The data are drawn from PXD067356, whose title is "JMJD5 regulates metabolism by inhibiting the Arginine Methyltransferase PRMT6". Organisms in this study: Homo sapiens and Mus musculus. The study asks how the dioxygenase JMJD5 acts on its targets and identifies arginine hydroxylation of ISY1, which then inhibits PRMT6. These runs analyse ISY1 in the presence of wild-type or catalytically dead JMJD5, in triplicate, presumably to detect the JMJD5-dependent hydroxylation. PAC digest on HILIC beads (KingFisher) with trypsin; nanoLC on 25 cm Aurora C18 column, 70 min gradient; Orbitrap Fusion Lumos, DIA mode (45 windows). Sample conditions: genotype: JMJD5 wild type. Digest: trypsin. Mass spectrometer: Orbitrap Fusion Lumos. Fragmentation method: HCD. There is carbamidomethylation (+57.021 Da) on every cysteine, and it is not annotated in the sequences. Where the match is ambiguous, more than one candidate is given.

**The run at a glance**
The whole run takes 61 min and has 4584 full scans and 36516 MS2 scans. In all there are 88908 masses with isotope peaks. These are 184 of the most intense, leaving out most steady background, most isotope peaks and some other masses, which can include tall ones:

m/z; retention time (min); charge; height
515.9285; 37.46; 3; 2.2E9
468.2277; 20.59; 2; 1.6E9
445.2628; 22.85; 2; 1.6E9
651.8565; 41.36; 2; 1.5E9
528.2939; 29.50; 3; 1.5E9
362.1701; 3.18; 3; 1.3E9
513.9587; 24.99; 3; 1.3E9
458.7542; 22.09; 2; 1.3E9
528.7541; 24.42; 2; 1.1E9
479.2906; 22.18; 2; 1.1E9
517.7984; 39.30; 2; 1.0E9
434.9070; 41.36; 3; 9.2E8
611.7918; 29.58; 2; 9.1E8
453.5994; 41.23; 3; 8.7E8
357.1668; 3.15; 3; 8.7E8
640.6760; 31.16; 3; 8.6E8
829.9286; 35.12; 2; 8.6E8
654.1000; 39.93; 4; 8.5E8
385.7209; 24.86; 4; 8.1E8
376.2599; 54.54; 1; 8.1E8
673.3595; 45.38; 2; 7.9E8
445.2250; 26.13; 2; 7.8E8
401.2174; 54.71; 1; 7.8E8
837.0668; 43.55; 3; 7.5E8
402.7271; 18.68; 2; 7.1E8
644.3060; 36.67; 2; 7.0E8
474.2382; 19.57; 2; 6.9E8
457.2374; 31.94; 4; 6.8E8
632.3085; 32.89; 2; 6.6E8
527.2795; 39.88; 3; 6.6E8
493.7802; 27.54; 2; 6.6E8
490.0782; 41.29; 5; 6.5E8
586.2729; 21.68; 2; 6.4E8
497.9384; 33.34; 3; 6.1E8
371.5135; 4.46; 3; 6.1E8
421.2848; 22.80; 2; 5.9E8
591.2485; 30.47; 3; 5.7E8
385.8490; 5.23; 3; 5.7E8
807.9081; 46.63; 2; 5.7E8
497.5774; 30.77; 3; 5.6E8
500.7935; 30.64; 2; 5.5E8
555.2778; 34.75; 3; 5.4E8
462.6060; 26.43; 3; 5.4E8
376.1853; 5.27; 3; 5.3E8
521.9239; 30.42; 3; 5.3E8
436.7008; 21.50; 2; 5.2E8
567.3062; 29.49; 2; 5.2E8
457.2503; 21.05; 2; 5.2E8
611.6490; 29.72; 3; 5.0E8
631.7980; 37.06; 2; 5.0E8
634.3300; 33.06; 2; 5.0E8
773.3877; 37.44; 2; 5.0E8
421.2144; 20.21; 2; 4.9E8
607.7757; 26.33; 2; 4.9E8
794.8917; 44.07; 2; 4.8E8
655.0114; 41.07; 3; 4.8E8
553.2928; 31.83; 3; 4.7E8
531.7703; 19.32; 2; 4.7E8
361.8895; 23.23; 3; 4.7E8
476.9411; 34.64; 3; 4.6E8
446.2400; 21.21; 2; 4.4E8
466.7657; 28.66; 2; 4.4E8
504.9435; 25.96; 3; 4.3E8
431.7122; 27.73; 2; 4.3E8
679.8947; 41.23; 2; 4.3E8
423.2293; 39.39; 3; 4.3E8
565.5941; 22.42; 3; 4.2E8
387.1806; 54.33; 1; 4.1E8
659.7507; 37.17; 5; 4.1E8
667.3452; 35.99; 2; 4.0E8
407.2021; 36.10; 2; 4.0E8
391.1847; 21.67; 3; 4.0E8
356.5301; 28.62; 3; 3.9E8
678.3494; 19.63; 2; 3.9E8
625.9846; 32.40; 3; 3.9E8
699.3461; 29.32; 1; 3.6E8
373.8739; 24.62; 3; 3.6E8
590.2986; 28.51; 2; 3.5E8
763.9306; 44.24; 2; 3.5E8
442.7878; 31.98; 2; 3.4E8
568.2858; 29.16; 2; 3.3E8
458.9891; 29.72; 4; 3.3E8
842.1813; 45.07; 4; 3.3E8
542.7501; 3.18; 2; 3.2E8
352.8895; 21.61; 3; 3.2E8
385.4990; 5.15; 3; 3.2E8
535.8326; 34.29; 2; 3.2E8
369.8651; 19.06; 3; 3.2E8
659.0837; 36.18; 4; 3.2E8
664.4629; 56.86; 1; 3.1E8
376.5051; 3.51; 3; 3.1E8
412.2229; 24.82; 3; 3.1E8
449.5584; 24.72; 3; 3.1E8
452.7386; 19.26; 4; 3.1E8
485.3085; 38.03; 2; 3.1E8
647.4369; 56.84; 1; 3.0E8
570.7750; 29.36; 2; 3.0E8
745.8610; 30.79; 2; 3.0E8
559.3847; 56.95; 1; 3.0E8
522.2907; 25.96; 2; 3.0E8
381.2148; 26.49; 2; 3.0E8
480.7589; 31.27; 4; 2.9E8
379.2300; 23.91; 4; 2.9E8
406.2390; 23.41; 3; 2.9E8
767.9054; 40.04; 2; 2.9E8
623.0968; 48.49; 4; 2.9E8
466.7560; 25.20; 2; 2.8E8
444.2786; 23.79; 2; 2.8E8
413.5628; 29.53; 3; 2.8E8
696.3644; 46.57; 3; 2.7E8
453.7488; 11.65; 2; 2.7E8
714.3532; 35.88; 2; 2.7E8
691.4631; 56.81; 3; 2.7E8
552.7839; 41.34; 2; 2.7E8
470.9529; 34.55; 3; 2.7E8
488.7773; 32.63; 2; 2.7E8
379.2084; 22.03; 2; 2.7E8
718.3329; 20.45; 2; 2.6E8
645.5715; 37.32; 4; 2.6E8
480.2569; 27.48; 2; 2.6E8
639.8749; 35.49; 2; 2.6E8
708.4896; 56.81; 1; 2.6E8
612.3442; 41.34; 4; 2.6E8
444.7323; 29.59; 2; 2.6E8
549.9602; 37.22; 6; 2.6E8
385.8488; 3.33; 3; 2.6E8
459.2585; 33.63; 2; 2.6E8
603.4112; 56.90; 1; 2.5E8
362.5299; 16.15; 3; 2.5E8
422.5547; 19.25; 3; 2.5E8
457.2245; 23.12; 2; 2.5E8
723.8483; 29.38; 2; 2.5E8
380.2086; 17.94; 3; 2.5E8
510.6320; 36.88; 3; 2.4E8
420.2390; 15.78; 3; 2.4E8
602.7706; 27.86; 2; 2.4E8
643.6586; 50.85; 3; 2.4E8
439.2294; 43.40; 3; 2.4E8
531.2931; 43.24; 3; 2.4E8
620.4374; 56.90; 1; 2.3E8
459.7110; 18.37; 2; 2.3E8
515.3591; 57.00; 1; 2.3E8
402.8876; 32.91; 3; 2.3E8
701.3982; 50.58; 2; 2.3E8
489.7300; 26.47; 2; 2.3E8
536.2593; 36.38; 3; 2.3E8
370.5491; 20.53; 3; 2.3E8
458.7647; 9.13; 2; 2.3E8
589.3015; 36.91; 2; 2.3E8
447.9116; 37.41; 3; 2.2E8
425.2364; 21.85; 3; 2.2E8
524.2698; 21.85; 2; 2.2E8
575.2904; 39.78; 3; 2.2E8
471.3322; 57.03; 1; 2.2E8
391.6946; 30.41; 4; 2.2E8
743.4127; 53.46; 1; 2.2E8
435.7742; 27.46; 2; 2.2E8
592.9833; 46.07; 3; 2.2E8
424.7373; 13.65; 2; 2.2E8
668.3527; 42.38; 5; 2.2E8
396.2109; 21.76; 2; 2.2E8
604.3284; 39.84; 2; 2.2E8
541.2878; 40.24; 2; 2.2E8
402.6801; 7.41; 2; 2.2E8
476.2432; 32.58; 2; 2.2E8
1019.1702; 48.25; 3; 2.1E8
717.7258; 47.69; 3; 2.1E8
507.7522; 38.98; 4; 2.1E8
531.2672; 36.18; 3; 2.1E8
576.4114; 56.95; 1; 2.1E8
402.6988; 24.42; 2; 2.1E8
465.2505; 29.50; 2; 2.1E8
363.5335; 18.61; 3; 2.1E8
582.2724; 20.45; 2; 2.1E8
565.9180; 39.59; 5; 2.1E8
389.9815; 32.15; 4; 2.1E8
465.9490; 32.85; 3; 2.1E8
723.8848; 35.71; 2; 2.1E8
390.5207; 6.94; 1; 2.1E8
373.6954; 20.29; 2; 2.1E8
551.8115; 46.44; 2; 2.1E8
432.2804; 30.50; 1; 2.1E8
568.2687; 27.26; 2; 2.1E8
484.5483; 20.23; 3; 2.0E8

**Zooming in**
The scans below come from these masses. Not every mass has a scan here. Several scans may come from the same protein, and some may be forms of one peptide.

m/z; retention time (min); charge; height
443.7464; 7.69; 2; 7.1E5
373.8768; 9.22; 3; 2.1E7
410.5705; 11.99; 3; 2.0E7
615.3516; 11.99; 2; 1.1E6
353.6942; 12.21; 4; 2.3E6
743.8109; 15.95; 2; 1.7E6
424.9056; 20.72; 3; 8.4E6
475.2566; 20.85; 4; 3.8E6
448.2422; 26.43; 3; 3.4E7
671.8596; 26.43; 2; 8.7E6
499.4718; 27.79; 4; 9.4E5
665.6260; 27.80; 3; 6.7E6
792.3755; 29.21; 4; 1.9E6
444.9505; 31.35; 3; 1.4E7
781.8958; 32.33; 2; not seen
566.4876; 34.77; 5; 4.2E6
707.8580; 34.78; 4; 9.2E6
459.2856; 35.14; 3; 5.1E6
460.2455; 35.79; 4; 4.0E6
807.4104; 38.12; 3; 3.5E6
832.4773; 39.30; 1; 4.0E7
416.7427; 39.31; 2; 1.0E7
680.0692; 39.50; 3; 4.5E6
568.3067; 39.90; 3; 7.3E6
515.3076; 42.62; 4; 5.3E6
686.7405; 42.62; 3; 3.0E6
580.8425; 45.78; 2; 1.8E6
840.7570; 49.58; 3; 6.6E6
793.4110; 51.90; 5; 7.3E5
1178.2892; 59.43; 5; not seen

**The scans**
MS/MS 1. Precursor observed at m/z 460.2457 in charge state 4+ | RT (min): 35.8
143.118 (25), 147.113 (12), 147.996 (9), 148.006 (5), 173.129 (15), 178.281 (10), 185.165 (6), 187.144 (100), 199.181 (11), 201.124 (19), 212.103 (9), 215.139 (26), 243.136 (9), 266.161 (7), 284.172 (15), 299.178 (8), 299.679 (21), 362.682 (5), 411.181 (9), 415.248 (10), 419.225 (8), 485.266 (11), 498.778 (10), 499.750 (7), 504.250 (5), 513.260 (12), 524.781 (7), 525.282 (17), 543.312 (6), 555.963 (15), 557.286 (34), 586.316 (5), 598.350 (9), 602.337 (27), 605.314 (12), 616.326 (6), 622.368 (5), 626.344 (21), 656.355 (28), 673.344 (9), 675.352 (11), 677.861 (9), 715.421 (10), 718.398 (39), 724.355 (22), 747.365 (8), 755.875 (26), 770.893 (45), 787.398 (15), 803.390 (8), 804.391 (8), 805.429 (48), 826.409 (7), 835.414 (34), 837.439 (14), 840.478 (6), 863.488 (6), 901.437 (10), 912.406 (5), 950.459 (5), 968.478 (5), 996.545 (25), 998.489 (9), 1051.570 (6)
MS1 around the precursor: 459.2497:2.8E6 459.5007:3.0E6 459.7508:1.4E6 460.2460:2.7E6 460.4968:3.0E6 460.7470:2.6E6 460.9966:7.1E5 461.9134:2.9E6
Best match: TIIPRCVPNMVCLHK
Reliability: 99%
Close rivals: n/a
Ion assignments: 147.113 (y1), 187.144 (a2), 215.139 (b2), 266.161 (y2-H2O), 284.172 (y2), 411.181 (int. CLH), 499.750 (y8++), 504.250 (y12+++), 513.260 (int. PRCV), 557.286 (y4), 656.355 (y5), 724.355 (int. PRCVPN), 747.365 (y12-NH3++), 755.875 (y12++), 787.398 (y6), 840.478 (b7), 901.437 (y7), 998.489 (y8), 1051.570 (b9)

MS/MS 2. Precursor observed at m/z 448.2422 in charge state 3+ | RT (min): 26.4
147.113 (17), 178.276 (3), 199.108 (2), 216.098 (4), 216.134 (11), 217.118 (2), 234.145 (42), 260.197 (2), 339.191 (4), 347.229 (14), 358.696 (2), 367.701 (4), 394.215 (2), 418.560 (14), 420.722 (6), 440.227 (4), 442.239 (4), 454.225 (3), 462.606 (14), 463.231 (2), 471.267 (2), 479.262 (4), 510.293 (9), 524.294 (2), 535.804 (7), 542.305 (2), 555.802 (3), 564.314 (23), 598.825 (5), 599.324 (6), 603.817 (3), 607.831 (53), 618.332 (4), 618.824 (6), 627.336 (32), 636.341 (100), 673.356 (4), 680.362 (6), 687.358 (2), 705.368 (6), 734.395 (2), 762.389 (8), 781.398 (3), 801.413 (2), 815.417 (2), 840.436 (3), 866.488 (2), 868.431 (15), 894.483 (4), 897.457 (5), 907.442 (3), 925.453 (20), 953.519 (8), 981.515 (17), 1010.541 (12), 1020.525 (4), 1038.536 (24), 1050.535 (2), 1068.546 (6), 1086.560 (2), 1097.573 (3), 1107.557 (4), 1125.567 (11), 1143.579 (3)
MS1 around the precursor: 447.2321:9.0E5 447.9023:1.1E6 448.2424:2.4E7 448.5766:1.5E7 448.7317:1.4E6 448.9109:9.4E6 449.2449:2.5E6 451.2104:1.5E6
Best match: AGSGLRQYYLSK
Reliability: 99%
Close rivals: n/a
Ion assignments: 147.113 (y1), 216.098 (b3), 216.134 (y2-H2O), 217.118 (y2-NH3), 234.145 (y2), 347.229 (y3), 442.239 (prec-H2O+++), 479.262 (y7++), 510.293 (y4), 524.294 (b6-H2O), 535.804 (y8++), 542.305 (b6), 555.802 (y9-NH3++), 564.314 (y9++), 598.825 (y10-H2O++), 599.324 (y10-H2O++ isotope), 607.831 (y10++), 627.336 (y11-H2O++), 636.341 (y11++), 673.356 (y5), 801.413 (y6), 815.417 (b8-H2O)

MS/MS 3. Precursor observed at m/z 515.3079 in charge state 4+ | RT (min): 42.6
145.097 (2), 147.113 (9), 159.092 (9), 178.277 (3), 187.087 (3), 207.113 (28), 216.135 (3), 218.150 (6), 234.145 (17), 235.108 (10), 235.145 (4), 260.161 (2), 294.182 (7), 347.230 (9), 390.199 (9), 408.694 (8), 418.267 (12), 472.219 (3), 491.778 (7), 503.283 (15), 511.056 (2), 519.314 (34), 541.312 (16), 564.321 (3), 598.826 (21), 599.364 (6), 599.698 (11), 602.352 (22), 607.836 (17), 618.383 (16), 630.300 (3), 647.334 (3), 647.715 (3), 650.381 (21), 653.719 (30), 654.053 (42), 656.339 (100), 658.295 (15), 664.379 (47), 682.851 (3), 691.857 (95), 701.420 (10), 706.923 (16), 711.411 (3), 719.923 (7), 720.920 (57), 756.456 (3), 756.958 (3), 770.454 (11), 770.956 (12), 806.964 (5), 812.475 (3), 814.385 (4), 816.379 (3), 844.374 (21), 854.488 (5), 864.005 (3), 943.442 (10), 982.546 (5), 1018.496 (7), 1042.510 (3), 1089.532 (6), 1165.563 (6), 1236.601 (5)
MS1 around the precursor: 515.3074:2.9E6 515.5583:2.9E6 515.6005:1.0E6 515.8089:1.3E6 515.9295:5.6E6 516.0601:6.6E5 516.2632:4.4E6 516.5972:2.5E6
Best match: VYNPRIRVESLLVTAISK
Reliability: 99%
Close rivals: n/a
Ion assignments: 147.113 (y1), 216.135 (y2-H2O), 234.145 (y2), 235.145 (a2), 260.161 (y5++), 347.230 (y3), 418.267 (y4), 511.056 (prec-NH3++++), 519.314 (y5), 564.321 (b9++), 598.826 (b10-H2O++), 599.364 (y16+++), 599.698 (y16+++ isotope), 607.836 (b10++), 618.383 (y6), 653.719 (y17+++), 654.053 (y17+++ isotope), 664.379 (b11++), 720.920 (b12++), 770.454 (b13++), 770.956 (b13++ isotope)

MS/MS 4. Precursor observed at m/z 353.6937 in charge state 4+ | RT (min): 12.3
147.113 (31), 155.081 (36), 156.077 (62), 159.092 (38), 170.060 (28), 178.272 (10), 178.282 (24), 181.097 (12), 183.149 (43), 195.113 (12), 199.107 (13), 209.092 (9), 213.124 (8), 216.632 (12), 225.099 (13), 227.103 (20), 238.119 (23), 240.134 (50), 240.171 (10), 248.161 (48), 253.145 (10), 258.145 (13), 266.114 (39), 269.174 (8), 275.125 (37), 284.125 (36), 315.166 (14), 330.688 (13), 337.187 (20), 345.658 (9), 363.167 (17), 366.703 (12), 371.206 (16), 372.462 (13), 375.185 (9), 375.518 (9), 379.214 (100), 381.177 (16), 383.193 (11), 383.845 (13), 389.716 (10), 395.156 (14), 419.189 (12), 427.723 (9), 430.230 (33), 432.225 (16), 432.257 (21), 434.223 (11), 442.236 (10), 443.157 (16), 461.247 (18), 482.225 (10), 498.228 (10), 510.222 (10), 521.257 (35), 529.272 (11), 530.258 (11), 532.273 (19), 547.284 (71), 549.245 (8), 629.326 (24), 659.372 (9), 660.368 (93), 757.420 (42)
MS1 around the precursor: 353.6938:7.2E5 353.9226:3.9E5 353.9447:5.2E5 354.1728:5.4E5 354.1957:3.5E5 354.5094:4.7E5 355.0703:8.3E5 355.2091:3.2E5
Best match: (carb)-KEPEKPIDREK
Reliability: 90%
Close rivals: n/a
Ion assignments: 147.113 (y1), 216.632 (y3++), 253.145 (y6+++), 258.145 (y2-H2O), 284.125 (b2-NH3), 330.688 (y5++), 371.206 (y9+++), 379.214 (y6++), 381.177 (b3-NH3), 432.257 (y3), 510.222 (b4-NH3), 529.272 (y4-H2O), 530.258 (y4-NH3), 547.284 (y4), 660.368 (y5), 757.420 (y6)

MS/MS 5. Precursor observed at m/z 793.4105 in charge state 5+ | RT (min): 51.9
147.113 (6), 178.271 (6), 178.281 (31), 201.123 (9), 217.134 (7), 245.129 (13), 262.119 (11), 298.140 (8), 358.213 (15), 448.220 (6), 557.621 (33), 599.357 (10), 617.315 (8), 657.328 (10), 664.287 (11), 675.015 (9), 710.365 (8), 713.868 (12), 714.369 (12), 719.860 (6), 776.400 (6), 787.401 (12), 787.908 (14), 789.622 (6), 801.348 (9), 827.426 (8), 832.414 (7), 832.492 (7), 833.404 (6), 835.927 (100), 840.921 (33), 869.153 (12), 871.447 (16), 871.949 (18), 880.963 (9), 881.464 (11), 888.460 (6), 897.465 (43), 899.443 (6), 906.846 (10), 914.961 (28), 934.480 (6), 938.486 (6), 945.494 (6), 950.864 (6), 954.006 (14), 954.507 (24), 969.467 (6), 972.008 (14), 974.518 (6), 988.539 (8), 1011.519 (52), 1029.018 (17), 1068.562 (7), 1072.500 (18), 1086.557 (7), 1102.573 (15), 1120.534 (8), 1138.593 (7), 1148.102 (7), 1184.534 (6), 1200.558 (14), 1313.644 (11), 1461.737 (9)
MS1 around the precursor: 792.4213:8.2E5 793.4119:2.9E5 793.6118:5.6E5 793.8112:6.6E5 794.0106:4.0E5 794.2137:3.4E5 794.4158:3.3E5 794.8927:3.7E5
Best match: FNSVIPVRSGHEDLELLDLSAPFLIQGTIHHYGCK
Reliability: 99%
Close rivals: n/a
Ion assignments: 147.113 (y1), 201.123 (int. LS), 217.134 (int. PF-CO), 245.129 (int. PF), 262.119 (b2), 358.213 (int. PFL), 448.220 (b4), 557.621 (y14+++), 599.357 (int. PFLIQ), 657.328 (y11++), 664.287 (y5), 713.868 (y12++), 714.369 (y12++ isotope), 719.860 (b13++), 776.400 (b14++), 787.401 (y13++), 787.908 (y13++ isotope), 801.348 (y6), 832.414 (b15-NH3++), 835.927 (y14++), 840.921 (b15++), 871.447 (y15++), 871.949 (y15++ isotope), 888.460 (b16-H2O++), 897.465 (b16++), 914.961 (y16++), 945.494 (b17-NH3++), 954.006 (b17++), 954.507 (b17++ isotope), 1011.519 (b18++), 1029.018 (y18++), 1072.500 (y9), 1102.573 (y29+++), 1138.593 (b21-NH3++), 1200.558 (y10), 1313.644 (y11)

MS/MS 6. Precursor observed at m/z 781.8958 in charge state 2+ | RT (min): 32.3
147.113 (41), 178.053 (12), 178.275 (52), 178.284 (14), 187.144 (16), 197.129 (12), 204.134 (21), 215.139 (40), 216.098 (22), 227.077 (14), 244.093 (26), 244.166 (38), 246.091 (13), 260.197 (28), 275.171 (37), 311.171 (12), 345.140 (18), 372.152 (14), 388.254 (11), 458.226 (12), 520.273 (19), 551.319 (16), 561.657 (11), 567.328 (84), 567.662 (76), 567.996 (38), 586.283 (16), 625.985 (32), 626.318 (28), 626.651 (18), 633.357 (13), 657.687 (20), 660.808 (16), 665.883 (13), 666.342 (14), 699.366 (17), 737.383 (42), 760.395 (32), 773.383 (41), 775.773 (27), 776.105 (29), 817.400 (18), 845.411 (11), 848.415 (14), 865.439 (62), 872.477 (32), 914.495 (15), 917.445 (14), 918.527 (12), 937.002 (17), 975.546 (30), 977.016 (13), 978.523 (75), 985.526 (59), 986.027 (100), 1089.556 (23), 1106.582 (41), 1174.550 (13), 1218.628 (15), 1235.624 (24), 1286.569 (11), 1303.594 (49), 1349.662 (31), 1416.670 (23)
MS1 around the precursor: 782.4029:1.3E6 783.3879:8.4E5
Best match: (carb)-MAVESRVTQEEIK
Reliability: 35%
Close rivals: n/a
Ion assignments: 147.113 (y1), 246.091 (b2), 260.197 (y2), 773.383 (prec-NH3++), 917.445 (b8), 985.526 (y8-NH3), 1174.550 (b10), 1218.628 (y10), 1286.569 (b11-NH3), 1303.594 (b11), 1416.670 (b12)

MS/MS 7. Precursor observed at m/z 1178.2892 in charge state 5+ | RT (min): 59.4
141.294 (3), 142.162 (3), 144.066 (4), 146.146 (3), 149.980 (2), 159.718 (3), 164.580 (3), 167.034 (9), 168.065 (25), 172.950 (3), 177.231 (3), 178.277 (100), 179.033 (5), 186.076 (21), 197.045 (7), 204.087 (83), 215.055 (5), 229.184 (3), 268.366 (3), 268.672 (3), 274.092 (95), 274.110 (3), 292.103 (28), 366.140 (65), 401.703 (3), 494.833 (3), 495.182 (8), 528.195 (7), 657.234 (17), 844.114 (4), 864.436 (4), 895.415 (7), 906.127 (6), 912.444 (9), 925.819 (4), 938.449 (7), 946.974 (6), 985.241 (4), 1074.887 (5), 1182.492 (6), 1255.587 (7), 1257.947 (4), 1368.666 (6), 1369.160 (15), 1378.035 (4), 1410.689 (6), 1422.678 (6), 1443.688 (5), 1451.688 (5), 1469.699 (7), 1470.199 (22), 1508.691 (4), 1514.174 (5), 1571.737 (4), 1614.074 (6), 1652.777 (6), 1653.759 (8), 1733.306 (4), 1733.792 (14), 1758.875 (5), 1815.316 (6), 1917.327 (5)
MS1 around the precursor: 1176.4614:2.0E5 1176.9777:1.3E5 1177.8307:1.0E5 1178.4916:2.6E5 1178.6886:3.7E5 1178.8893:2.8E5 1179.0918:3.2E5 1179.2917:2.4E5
Best match: no reliable match

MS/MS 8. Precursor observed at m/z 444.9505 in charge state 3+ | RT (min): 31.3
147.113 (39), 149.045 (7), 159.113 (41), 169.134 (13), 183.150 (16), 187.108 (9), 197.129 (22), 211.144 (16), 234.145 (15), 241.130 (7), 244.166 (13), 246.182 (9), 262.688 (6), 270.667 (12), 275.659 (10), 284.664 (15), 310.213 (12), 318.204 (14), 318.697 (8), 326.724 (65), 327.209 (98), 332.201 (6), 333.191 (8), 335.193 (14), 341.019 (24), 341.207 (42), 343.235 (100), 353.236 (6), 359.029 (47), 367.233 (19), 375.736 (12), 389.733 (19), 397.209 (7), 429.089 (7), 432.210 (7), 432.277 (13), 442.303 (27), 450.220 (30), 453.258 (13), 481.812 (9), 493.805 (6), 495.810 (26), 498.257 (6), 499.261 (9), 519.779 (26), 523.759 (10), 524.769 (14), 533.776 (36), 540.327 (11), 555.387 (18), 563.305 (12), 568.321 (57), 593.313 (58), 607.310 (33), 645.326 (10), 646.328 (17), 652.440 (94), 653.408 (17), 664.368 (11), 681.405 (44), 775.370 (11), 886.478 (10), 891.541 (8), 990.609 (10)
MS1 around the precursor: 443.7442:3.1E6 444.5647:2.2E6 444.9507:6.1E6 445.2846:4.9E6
Best match: RKGPELPLVPVK
Reliability: 99%
Close rivals: n/a
Ion assignments: 147.113 (y1), 169.134 (int. VP-CO), 183.150 (int. LP-CO), 197.129 (int. VP), 211.144 (int. LP), 246.182 (y2), 275.659 (b5-H2O++), 284.664 (b5++), 310.213 (int. PLV), 326.724 (y6++), 332.201 (b6-H2O++), 341.207 (b6++), 343.235 (y3), 389.733 (b7++), 397.209 (int. GPEL), 442.303 (y4), 495.810 (b9++), 540.327 (a5), 555.387 (y5), 568.321 (b5), 652.440 (y6), 653.408 (a6), 681.405 (b6), 891.541 (b8), 990.609 (b9)

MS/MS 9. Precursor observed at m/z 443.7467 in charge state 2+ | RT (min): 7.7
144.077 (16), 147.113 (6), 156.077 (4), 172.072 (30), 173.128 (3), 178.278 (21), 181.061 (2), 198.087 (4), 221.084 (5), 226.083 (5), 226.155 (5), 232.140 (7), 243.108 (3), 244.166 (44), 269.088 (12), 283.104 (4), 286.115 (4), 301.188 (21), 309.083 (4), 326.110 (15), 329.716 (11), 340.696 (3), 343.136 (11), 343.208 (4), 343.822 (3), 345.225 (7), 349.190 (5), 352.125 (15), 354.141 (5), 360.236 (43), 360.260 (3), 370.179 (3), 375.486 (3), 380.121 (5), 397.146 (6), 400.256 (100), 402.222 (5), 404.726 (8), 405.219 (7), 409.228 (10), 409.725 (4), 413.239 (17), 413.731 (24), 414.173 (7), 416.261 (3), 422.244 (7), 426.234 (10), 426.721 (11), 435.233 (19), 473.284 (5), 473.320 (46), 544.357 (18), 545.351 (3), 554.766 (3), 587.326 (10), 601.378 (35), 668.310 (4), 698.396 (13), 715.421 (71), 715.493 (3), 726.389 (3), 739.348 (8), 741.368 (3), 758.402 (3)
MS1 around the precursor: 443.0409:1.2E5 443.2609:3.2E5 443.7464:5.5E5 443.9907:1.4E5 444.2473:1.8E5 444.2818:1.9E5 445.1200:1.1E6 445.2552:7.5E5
Best match: (carb)-QNGAIGRK
Reliability: 85%
Close rivals: n/a
Ion assignments: 144.077 (a1), 147.113 (y1), 172.072 (b1), 243.108 (int. NGA), 269.088 (b2-NH3), 286.115 (b2), 326.110 (b3-NH3), 343.136 (b3), 343.208 (y3-NH3), 360.236 (y3), 397.146 (b4-NH3), 414.173 (b4), 435.233 (prec-NH3++), 473.320 (y4), 544.357 (y5), 601.378 (y6), 698.396 (y7-NH3), 715.421 (y7)

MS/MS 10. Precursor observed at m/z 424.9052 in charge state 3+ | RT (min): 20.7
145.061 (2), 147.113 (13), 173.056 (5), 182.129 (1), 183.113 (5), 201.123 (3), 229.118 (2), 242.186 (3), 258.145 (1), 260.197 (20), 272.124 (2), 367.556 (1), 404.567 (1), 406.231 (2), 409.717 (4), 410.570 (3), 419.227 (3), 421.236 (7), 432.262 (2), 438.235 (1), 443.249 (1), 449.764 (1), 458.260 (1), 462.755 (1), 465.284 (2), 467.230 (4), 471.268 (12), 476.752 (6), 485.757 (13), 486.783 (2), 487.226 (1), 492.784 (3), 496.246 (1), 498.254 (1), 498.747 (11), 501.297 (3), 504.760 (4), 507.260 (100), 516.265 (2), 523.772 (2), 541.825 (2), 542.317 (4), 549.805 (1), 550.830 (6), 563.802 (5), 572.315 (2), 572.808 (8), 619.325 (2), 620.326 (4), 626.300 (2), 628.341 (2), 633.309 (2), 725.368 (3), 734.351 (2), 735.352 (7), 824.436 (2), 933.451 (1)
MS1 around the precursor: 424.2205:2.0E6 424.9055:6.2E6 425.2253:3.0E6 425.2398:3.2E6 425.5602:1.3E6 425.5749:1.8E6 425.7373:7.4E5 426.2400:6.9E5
Best match: (carb)-EVVRQRSDLK
Reliability: 90%
Close rivals: n/a
Ion assignments: 145.061 (a1), 147.113 (y1), 173.056 (b1), 201.123 (int. DL-CO), 229.118 (int. DL), 242.186 (y2-H2O), 260.197 (y2), 272.124 (b2), 367.556 (y9+++), 406.231 (b6++), 419.227 (prec-NH3+++), 443.249 (y7-NH3++), 487.226 (int. QRSD), 492.784 (y8-NH3++), 498.254 (b8-H2O++), 498.747 (b8-NH3++), 501.297 (y8++), 507.260 (b8++), 541.825 (y9-H2O++), 542.317 (y9-NH3++), 550.830 (y9++), 563.802 (b9++)

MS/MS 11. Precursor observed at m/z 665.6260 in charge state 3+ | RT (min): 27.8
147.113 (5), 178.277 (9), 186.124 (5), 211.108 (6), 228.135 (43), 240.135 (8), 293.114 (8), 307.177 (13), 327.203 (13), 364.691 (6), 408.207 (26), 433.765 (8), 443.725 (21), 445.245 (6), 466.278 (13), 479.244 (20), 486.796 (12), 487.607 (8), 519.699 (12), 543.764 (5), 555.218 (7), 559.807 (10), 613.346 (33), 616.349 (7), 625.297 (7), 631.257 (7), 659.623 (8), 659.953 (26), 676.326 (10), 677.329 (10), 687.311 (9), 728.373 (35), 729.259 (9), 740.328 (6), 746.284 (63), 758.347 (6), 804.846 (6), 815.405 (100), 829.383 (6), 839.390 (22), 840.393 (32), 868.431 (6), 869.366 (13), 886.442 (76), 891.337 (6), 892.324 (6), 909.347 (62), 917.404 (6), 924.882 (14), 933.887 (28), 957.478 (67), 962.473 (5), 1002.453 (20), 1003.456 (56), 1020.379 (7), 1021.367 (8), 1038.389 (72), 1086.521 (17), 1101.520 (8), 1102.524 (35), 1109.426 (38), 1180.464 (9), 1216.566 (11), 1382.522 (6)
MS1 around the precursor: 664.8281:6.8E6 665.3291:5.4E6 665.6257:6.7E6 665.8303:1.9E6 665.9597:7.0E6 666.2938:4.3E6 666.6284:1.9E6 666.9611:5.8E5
Best match: KEEEDDYEAASDFYRK
Reliability: 99%
Close rivals: n/a
Ion assignments: 147.113 (y1), 240.135 (b2-H2O), 293.114 (int. YE), 307.177 (y4++), 364.691 (y5++), 408.207 (y6++), 443.725 (y7++), 466.278 (y3), 479.244 (y8++), 519.699 (b8++), 543.764 (y9++), 555.218 (b9++), 613.346 (y4), 625.297 (y10++), 631.257 (b5), 659.623 (prec-H2O+++), 659.953 (prec-NH3+++), 728.373 (y5), 729.259 (b6-NH3), 740.328 (y12++), 746.284 (b6), 804.846 (y13++), 815.405 (y6), 868.431 (y7-H2O), 869.366 (y14++), 886.442 (y7), 891.337 (b7-H2O), 892.324 (b7-NH3), 909.347 (b7), 924.882 (b15++), 933.887 (y15++), 957.478 (y8), 1020.379 (b8-H2O), 1021.367 (b8-NH3), 1038.389 (b8), 1086.521 (y9), 1109.426 (b9), 1180.464 (b10), 1382.522 (b12)
Likely co-fragmented peptide: INVYYNEATGGK (2+), giving 228.135 (b2), 327.203 (b3), 676.326 (y7), 839.390 (y8), 1002.453 (y9), 1101.520 (y10)

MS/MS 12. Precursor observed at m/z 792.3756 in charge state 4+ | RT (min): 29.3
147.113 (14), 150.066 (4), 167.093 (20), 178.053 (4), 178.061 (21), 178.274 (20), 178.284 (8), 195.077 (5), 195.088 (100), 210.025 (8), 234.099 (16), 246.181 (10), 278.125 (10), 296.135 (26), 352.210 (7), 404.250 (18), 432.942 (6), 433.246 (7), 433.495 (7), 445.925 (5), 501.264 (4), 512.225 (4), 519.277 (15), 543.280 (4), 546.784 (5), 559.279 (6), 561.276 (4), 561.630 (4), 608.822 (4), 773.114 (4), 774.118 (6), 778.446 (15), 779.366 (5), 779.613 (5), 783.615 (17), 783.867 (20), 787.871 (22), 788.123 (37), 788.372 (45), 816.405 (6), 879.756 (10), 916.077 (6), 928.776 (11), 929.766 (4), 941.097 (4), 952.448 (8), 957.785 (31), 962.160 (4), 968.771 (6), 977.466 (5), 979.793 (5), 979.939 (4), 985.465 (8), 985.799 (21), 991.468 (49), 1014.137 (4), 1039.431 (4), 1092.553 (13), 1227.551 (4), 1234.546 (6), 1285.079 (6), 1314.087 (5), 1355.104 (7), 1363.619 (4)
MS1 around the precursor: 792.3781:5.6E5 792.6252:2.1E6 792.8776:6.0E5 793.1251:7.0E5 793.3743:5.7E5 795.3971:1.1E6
Best match: GHTSFVNSCYPARRGPQLVCTGSDDGTVK
Reliability: 90%
Close rivals: n/a
Ion assignments: 147.113 (y1), 167.093 (a2), 195.088 (b2), 246.181 (y2), 278.125 (b3-H2O), 296.135 (b3), 404.250 (y4), 501.264 (y5-H2O), 512.225 (b5-H2O), 519.277 (y5), 787.871 (prec-H2O++++), 788.123 (prec-NH3++++), 788.372 (prec-NH3++++ isotope), 879.756 (y24+++), 928.776 (y25+++), 957.785 (y26+++), 991.468 (y27+++), 1039.431 (y10)

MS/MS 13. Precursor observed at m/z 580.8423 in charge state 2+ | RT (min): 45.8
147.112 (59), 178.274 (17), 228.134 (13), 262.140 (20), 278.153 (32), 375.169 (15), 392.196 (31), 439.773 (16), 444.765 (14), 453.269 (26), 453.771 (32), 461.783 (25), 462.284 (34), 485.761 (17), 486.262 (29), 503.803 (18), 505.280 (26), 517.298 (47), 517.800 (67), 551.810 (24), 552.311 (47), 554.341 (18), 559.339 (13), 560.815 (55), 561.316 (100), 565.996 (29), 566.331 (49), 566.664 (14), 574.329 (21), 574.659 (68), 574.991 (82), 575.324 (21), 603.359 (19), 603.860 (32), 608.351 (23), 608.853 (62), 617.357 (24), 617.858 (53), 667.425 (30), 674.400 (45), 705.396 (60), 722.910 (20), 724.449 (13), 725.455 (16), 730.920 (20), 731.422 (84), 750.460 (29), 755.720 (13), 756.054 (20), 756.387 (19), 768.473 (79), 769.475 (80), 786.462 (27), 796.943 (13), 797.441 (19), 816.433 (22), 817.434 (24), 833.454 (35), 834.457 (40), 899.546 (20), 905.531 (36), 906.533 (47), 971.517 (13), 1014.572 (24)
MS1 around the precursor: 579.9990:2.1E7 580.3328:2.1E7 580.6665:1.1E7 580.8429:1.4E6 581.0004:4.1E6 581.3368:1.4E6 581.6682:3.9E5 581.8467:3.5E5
Best match: not identified

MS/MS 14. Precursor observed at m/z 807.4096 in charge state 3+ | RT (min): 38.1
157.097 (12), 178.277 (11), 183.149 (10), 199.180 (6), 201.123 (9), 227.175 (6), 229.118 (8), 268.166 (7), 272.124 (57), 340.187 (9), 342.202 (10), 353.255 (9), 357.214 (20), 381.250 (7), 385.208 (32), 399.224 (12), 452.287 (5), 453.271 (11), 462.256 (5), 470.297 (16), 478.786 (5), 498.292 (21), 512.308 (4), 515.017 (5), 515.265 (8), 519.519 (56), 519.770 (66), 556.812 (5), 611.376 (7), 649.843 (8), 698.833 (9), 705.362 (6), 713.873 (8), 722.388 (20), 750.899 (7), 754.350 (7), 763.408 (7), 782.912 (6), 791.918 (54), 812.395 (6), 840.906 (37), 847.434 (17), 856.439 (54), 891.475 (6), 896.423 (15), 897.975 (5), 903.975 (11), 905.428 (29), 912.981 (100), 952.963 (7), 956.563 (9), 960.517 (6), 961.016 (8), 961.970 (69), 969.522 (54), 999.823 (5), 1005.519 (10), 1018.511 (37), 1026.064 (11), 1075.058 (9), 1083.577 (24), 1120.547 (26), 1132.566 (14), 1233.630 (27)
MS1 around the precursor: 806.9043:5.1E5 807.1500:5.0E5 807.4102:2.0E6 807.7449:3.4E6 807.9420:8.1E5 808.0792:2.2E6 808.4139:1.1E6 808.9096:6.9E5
Best match: GVDLLLEGVQGESS(ph)PTRREAVK
Reliability: 75%
Close rivals: GVDLLLEGVQGES(ph)SPTRREAVK (25%)
The peaks do not settle the modification site.
Ion assignments for the leading candidate: 157.097 (b2), 199.180 (int. LL-CO), 201.123 (int. DL-CO), 227.175 (int. LL), 229.118 (int. DL), 272.124 (b3), 342.202 (int. DLL), 357.214 (a4), 385.208 (b4), 399.224 (int. LEGV), 470.297 (a5), 478.786 (y8++), 498.292 (b5), 556.812 (y10-H3PO4++), 611.376 (b6), 649.843 (y12-H3PO4++), 698.833 (y12++), 713.873 (y13-H3PO4++), 754.350 (y13-NH3++), 763.408 (y14-H3PO4++), 791.918 (y15-H3PO4++), 812.395 (y14++), 840.906 (y15++), 856.439 (y16-H3PO4++), 896.423 (y16-H2O++), 905.428 (y16++), 912.981 (y17-H3PO4++), 952.963 (y17-H2O++), 956.563 (y8), 961.970 (y17++), 969.522 (y18-H3PO4++), 1018.511 (y18++), 1026.064 (y19-H3PO4++), 1075.058 (y19++), 1083.577 (y20-H3PO4++), 1132.566 (y20++)

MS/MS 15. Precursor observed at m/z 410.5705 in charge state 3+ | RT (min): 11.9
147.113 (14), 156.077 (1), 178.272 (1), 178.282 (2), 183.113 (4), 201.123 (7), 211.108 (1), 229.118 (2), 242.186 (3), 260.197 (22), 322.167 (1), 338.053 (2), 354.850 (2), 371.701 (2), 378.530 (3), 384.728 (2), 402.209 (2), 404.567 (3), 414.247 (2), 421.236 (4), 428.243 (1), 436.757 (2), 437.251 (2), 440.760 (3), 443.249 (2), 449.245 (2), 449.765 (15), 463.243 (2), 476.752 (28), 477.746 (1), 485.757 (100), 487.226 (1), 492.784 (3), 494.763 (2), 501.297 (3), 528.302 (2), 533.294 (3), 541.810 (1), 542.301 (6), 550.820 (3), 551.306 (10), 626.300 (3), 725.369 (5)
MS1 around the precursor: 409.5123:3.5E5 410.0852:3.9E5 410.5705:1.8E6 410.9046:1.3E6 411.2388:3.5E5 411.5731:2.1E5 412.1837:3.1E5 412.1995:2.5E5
Relative to scan 10, this peptide measures about 43.00 Da lighter. Shared peaks include that scan's y1, y2 and y8++. Shifted by that mass, divided by the ion's charge: that scan's b2 to 229.118, b6++ to 384.728, b8++ to 485.757, b9++ to 542.301.
Best match: EVVRQRSDLK
Reliability: 99%
Close rivals: n/a
Ion assignments: 147.113 (y1), 201.123 (a2), 211.108 (b2-H2O), 229.118 (b2), 242.186 (y2-H2O), 260.197 (y2), 384.728 (b6++), 404.567 (prec-H2O+++), 428.243 (b7++), 443.249 (y7-NH3++), 476.752 (b8-H2O++), 485.757 (b8++), 487.226 (int. QRSD), 492.784 (y8-NH3++), 501.297 (y8++), 528.302 (int. RQRS), 533.294 (b9-H2O++), 542.301 (b9++)

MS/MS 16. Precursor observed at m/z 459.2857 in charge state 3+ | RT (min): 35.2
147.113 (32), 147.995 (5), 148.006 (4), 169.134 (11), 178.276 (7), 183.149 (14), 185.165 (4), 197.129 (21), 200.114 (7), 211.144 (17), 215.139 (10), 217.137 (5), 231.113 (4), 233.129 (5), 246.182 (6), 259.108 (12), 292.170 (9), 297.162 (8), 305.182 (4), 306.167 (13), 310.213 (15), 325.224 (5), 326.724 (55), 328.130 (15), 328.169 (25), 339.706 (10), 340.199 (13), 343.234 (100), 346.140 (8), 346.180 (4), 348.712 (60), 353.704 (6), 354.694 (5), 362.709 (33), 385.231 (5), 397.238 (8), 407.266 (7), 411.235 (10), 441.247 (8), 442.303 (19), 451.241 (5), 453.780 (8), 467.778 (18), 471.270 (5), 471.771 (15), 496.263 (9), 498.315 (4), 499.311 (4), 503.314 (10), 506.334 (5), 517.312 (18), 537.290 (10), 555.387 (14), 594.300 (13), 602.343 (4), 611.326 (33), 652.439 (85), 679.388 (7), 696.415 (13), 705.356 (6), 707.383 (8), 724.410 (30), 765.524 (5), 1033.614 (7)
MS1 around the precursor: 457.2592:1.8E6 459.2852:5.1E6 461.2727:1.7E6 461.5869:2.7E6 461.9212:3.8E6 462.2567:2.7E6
Against scan 8, this peptide measures about 43.01 Da heavier. Shared peaks include scan 8's y1, y2, y3, y4, y5, y6 and y6++. Shifted by that mass, divided by the ion's charge: that scan's b5 to 611.326, b5++ to 306.167, b6 to 724.410, b6++ to 362.709, b7++ to 411.235.
Best match: (carb)-RKGPELPLVPVK
Reliability: 80%
Close rivals: n/a
Ion assignments: 147.113 (y1), 169.134 (int. VP-CO), 183.149 (int. LP-CO), 197.129 (int. VP), 200.114 (b1), 211.144 (int. LP), 233.129 (b4-NH3++), 246.182 (y2), 297.162 (b5-H2O++), 306.167 (b5++), 310.213 (int. PLV), 325.224 (y3-H2O), 326.724 (y6++), 343.234 (y3), 353.704 (b6-H2O++), 362.709 (b6++), 385.231 (b3), 407.266 (int. PLVP), 411.235 (b7++), 442.303 (y4), 467.778 (b8++), 506.334 (int. PLVPV), 517.312 (b9++), 555.387 (y5), 594.300 (b5-NH3), 611.326 (b5), 652.439 (y6), 696.415 (a6), 707.383 (b6-NH3), 724.410 (b6), 765.524 (y7), 1033.614 (b9)

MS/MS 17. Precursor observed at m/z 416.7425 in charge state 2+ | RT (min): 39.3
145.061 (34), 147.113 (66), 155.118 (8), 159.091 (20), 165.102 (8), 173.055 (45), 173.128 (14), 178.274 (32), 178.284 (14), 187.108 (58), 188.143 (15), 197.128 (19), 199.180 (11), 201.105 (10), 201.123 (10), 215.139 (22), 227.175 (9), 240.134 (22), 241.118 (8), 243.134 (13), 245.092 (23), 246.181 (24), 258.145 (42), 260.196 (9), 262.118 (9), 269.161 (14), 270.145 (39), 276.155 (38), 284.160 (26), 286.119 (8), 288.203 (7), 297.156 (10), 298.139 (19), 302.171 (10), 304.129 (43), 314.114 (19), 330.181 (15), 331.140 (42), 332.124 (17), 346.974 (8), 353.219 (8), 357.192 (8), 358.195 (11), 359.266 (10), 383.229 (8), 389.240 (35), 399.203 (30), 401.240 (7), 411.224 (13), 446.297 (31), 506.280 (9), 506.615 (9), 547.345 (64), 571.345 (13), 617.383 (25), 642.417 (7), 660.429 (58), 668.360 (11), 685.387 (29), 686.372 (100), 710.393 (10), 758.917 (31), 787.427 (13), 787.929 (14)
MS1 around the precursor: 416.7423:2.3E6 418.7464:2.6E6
Best match: (carb)-ELTSLVK
Reliability: 90%
Close rivals: n/a
Ion assignments: 145.061 (a1), 147.113 (y1), 173.055 (b1), 215.139 (y4-NH3++), 246.181 (y2), 258.145 (a2), 284.160 (int. LTS-H2O), 302.171 (int. LTS), 359.266 (y3), 401.240 (int. TSLV), 446.297 (y4), 547.345 (y5), 642.417 (y6-H2O), 660.429 (y6), 668.360 (b6-H2O), 686.372 (b6)

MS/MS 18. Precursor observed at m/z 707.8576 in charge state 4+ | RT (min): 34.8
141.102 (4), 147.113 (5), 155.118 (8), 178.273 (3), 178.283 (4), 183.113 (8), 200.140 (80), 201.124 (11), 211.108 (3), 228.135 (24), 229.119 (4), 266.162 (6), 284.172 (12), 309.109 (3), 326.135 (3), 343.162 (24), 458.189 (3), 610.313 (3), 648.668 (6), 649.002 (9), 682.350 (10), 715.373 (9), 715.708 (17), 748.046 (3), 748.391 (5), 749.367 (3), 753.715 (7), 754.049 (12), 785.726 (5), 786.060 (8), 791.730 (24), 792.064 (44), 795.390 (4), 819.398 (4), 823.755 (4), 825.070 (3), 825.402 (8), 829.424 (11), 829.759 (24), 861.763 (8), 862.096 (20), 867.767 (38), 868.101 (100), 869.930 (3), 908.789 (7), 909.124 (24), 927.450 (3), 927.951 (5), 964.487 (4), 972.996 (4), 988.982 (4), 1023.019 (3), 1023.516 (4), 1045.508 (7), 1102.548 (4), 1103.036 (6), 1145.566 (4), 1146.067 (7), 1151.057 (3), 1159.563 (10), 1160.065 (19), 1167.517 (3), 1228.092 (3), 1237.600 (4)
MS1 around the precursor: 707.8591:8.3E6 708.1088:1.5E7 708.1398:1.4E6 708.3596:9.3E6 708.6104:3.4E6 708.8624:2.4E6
Best match: NIDINDVTPNCRVALRNDSYTLHK
Reliability: 90%
Close rivals: n/a
Ion assignments: 147.113 (y1), 200.140 (a2), 211.108 (b2-NH3), 228.135 (b2), 266.162 (y2-H2O), 284.172 (y2), 326.135 (b3-NH3), 343.162 (b3), 458.189 (int. DIND), 648.668 (y16+++), 649.002 (y16+++ isotope), 682.350 (y17+++), 715.373 (y18+++), 715.708 (y18+++ isotope), 753.715 (y19+++), 754.049 (y19+++ isotope), 791.730 (y20+++), 792.064 (y20+++ isotope), 829.424 (y21+++), 829.759 (y21+++ isotope), 867.767 (y22+++), 868.101 (y22+++ isotope), 1023.019 (y17++), 1023.516 (y17++ isotope)

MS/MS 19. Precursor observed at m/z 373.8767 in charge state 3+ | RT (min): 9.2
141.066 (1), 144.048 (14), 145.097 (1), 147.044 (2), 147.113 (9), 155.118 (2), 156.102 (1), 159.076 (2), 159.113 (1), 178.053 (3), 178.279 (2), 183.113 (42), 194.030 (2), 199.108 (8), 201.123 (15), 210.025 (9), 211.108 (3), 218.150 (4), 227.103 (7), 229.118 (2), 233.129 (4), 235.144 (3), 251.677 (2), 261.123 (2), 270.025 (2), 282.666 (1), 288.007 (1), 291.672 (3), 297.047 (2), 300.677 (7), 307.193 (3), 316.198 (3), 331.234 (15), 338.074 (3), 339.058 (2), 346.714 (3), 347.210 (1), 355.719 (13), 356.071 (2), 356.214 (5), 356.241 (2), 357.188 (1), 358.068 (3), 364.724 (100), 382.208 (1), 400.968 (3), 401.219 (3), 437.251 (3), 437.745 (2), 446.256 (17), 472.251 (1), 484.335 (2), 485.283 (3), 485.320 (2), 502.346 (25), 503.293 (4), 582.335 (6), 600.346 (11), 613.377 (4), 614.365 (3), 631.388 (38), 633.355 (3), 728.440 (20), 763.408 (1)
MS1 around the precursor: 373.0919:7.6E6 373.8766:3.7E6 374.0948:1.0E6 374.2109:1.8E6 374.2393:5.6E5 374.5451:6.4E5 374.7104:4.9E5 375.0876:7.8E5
Best match: EVYPEARKK
Reliability: 99%
Close rivals: n/a
Ion assignments: 147.113 (y1), 199.108 (int. PE-CO), 201.123 (a2), 211.108 (b2-H2O), 227.103 (int. PE), 229.118 (b2), 233.129 (int. YP-CO), 251.677 (y4++), 261.123 (int. YP), 307.193 (y5-H2O++), 316.198 (y5++), 355.719 (y6-H2O++), 356.214 (y6-NH3++), 356.241 (int. ARK), 357.188 (int. EAR), 364.724 (y6++), 437.251 (y7-H2O++), 437.745 (y7-NH3++), 446.256 (y7++), 484.335 (y4-H2O), 485.283 (int. EARK), 485.320 (y4-NH3), 502.346 (y4), 582.335 (int. PEARK), 613.377 (y5-H2O), 614.365 (y5-NH3), 631.388 (y5), 728.440 (y6)

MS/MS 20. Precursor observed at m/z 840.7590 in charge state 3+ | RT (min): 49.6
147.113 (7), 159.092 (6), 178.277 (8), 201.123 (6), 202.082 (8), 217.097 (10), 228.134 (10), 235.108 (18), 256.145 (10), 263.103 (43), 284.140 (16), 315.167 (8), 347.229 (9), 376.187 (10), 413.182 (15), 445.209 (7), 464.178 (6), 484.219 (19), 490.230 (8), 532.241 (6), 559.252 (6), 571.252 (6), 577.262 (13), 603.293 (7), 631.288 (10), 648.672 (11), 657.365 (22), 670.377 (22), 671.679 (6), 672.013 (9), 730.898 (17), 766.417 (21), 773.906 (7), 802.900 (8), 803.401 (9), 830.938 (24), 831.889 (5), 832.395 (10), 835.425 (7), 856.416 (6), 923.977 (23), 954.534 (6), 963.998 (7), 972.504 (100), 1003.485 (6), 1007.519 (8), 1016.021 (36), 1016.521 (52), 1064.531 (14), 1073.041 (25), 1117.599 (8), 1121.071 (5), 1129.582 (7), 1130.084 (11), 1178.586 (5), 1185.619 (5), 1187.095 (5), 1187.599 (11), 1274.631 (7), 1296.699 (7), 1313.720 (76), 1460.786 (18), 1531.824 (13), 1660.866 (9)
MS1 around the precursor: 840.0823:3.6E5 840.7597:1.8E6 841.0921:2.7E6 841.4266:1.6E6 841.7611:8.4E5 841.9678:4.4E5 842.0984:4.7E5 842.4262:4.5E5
Best match: FDLNSPWEAFPVYRQPPESLK
Reliability: 99%
Close rivals: n/a
Ion assignments: 147.113 (y1), 159.092 (imm W), 201.123 (int. SL), 202.082 (int. NS), 228.134 (int. LN), 235.108 (a2), 256.145 (int. PW-CO), 263.103 (b2), 284.140 (int. PW), 315.167 (int. LNS), 347.229 (y3), 376.187 (b3), 413.182 (int. PWE), 445.209 (int. EAFP), 484.219 (int. PWEA), 490.230 (b4), 559.252 (b5-H2O), 577.262 (b5), 631.288 (int. PWEAF), 657.365 (y11++), 670.377 (y6), 730.898 (y12++), 766.417 (y13++), 830.938 (y14++), 923.977 (y15++), 954.534 (y8), 963.998 (y16-NH3++), 972.504 (y16++), 1016.021 (y17++), 1016.521 (y17++ isotope), 1064.531 (y18-NH3++), 1073.041 (y18++), 1117.599 (y9), 1121.071 (y19-NH3++), 1129.582 (y19++), 1130.084 (y19++ isotope), 1187.095 (y20++), 1187.599 (y20++ isotope), 1296.699 (y11-NH3), 1313.720 (y11), 1460.786 (y12), 1531.824 (y13), 1660.866 (y14)

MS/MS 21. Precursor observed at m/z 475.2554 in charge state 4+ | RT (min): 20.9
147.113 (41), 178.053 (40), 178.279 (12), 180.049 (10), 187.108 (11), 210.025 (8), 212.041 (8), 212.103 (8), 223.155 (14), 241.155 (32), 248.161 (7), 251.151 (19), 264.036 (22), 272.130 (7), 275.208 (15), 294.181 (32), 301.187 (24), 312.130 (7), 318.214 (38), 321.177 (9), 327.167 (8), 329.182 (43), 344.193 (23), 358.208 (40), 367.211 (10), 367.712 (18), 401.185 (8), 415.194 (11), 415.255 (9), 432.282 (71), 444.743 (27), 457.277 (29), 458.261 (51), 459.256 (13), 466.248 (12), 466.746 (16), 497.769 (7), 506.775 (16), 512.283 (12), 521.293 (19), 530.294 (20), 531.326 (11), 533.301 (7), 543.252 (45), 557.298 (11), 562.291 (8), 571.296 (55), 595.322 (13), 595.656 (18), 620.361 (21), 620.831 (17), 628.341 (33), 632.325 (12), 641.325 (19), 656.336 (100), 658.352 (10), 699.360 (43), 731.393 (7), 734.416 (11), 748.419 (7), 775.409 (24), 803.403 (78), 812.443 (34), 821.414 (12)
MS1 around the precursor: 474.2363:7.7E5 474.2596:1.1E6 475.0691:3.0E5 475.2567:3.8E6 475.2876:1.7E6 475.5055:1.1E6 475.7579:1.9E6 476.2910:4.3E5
Best match: VERKPSVSEEVQATPNK
Reliability: 99%
Close rivals: n/a
Ion assignments: 147.113 (y1), 358.208 (y3), 367.211 (b3-H2O), 459.256 (y4), 497.769 (b9-H2O++), 506.775 (b9++), 512.283 (y5-H2O), 530.294 (y5), 557.298 (y15+++), 562.291 (b10-H2O++), 571.296 (b10++), 620.831 (b11++), 641.325 (y6-NH3), 658.352 (y6)

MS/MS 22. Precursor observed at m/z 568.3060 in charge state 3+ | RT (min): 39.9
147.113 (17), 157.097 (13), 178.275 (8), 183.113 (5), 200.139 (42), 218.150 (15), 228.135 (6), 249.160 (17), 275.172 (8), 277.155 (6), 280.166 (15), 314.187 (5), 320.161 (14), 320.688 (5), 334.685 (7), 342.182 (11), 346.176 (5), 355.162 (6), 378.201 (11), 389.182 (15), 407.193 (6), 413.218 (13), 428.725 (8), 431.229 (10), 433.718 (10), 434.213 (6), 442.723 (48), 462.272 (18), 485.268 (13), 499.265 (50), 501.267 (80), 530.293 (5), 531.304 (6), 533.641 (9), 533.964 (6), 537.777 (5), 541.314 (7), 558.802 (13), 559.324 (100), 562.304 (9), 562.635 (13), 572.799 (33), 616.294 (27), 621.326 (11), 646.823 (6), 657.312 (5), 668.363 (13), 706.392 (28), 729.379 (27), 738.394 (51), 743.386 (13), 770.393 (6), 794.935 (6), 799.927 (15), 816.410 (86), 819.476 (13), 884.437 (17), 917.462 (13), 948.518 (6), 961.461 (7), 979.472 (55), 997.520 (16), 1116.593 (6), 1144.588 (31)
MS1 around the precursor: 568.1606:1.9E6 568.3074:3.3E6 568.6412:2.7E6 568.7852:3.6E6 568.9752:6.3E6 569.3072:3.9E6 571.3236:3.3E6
Best match: NLFRHSELFPPFAK
Reliability: 99%
Close rivals: n/a
Ion assignments: 147.113 (y1), 183.113 (y3++), 200.139 (a2), 218.150 (y2), 228.135 (b2), 280.166 (y5++), 334.685 (b5++), 342.182 (int. FPP), 378.201 (b6++), 413.218 (int. PPFA), 433.718 (b7-H2O++), 434.213 (b7-NH3++), 442.723 (b7++), 462.272 (y4), 499.265 (b8++), 530.293 (y13+++), 531.304 (b4), 559.324 (y5), 562.304 (prec-H2O+++), 562.635 (prec-NH3+++), 572.799 (b9++), 621.326 (b10++), 668.363 (b5), 706.392 (y6), 738.394 (y12++), 743.386 (b12++), 770.393 (b13-NH3++), 794.935 (y13++), 819.476 (y7), 884.437 (b7), 948.518 (y8), 997.520 (b8), 1116.593 (a9), 1144.588 (b9)

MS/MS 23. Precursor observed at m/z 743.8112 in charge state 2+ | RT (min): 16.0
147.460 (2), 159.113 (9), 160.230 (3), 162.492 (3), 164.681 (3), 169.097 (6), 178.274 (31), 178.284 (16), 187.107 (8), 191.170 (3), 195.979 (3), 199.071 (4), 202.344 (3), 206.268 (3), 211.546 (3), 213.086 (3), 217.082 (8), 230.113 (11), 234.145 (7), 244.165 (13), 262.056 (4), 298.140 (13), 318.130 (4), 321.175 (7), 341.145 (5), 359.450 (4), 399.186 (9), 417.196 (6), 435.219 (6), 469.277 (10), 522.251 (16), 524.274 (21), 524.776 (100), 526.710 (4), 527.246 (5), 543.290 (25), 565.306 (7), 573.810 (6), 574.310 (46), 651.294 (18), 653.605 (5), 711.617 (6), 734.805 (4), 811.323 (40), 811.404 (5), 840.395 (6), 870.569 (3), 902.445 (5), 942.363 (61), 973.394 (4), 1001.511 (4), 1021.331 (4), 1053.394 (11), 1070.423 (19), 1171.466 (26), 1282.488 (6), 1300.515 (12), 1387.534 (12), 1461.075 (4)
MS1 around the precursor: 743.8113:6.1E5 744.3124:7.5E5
Best match: VSETQMCESNSSK
Reliability: 99%
Close rivals: n/a
Ion assignments: 159.113 (a2), 169.097 (b2-H2O), 187.107 (b2), 199.071 (int. SE-H2O), 217.082 (int. SE), 230.113 (int. TQ), 234.145 (y2), 298.140 (b3-H2O), 318.130 (int. SET), 321.175 (y3), 399.186 (b4-H2O), 417.196 (b4), 435.219 (y4), 522.251 (y5), 526.710 (y9-H2O++), 527.246 (b5-H2O), 651.294 (y6), 734.805 (prec-H2O++), 811.323 (y7), 942.363 (y8), 1053.394 (y9-NH3), 1070.423 (y9), 1171.466 (y10), 1300.515 (y11), 1387.534 (y12)

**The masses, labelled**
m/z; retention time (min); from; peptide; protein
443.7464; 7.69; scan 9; (carb)-QNGAIGRK; DHX15
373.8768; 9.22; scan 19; EVYPEARKK; SAP18
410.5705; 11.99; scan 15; EVVRQRSDLK; DHX15
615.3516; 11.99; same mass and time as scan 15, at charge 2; EVVRQRSDLK; DHX15
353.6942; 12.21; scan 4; (carb)-KEPEKPIDREK; SAP18
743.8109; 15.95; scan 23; VSETQMCESNSSK; GPATCH8
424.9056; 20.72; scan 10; (carb)-EVVRQRSDLK; DHX15
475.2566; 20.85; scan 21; VERKPSVSEEVQATPNK; GPATCH8
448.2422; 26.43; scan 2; AGSGLRQYYLSK; PSMC5
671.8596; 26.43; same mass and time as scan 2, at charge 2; AGSGLRQYYLSK; PSMC5
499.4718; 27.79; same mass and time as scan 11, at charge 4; KEEEDDYEAASDFYRK; RPS6KC1
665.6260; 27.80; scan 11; KEEEDDYEAASDFYRK; RPS6KC1
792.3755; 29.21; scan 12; GHTSFVNSCYPARRGPQLVCTGSDDGTVK; SNRNP40
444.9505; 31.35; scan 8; RKGPELPLVPVK; SNRNP40
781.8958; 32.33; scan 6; (carb)-MAVESRVTQEEIK (only a guess); SAP18, if the peptide is right
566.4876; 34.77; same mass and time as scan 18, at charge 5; NIDINDVTPNCRVALRNDSYTLHK; PSMC5
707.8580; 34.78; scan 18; NIDINDVTPNCRVALRNDSYTLHK; PSMC5
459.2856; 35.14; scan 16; (carb)-RKGPELPLVPVK (uncertain); SNRNP40, if the peptide is right
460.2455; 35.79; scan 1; TIIPRCVPNMVCLHK; RPS6KC1
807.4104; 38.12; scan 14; GVDLLLEGVQGESS(ph)PTRREAVK (site uncertain); RPS6KC1
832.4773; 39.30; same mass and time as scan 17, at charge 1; (carb)-ELTSLVK; SAP18
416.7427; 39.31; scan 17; (carb)-ELTSLVK; SAP18
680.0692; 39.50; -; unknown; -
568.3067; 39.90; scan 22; NLFRHSELFPPFAK; RPS6KC1
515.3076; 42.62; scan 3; VYNPRIRVESLLVTAISK; DHX15
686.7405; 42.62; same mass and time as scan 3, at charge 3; VYNPRIRVESLLVTAISK; DHX15
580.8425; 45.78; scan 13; unknown; -
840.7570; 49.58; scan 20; FDLNSPWEAFPVYRQPPESLK; NDUFS3
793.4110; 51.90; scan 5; FNSVIPVRSGHEDLELLDLSAPFLIQGTIHHYGCK; POT1
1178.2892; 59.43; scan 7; unknown; -

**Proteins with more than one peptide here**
- Scans 1, 11, 14 and 22: 4 peptides of Ribosomal protein S6 kinase delta-1 (RPS6KC1, Q96S38). These scans cover residues 70-83, 253-290 and 378-392 of its 1066 residues.
- Scans 2 and 18: 2 peptides of 26S proteasome regulatory subunit 8 (PSMC5, P62195). These scans cover residues 16-27 and 102-125 of its 406 residues.
- Scans 3, 9, 10 and 15: 3 peptides of ATP-dependent RNA helicase DHX15 (DHX15, O43143). These scans cover residues 278-287, 409-416 and 446-463 of its 795 residues.
- Scans 4, 17 and 19: 3 peptides of Histone deacetylase complex subunit SAP18 (SAP18, O00422). These scans cover residues 14-24 and 68-83 of its 153 residues. Scan 6 may belong here too.
- Scans 8 and 12: 2 peptides of U5 small nuclear ribonucleoprotein 40 kDa protein (SNRNP40, Q96DI7). These scans cover residues 7-18 and 149-177 of its 357 residues. Scan 16 may belong here too.
- Scans 21 and 23: 2 peptides of G patch domain-containing protein 8 (GPATCH8, Q9UKJ3). These scans cover residues 502-514 and 1102-1118 of its 1502 residues.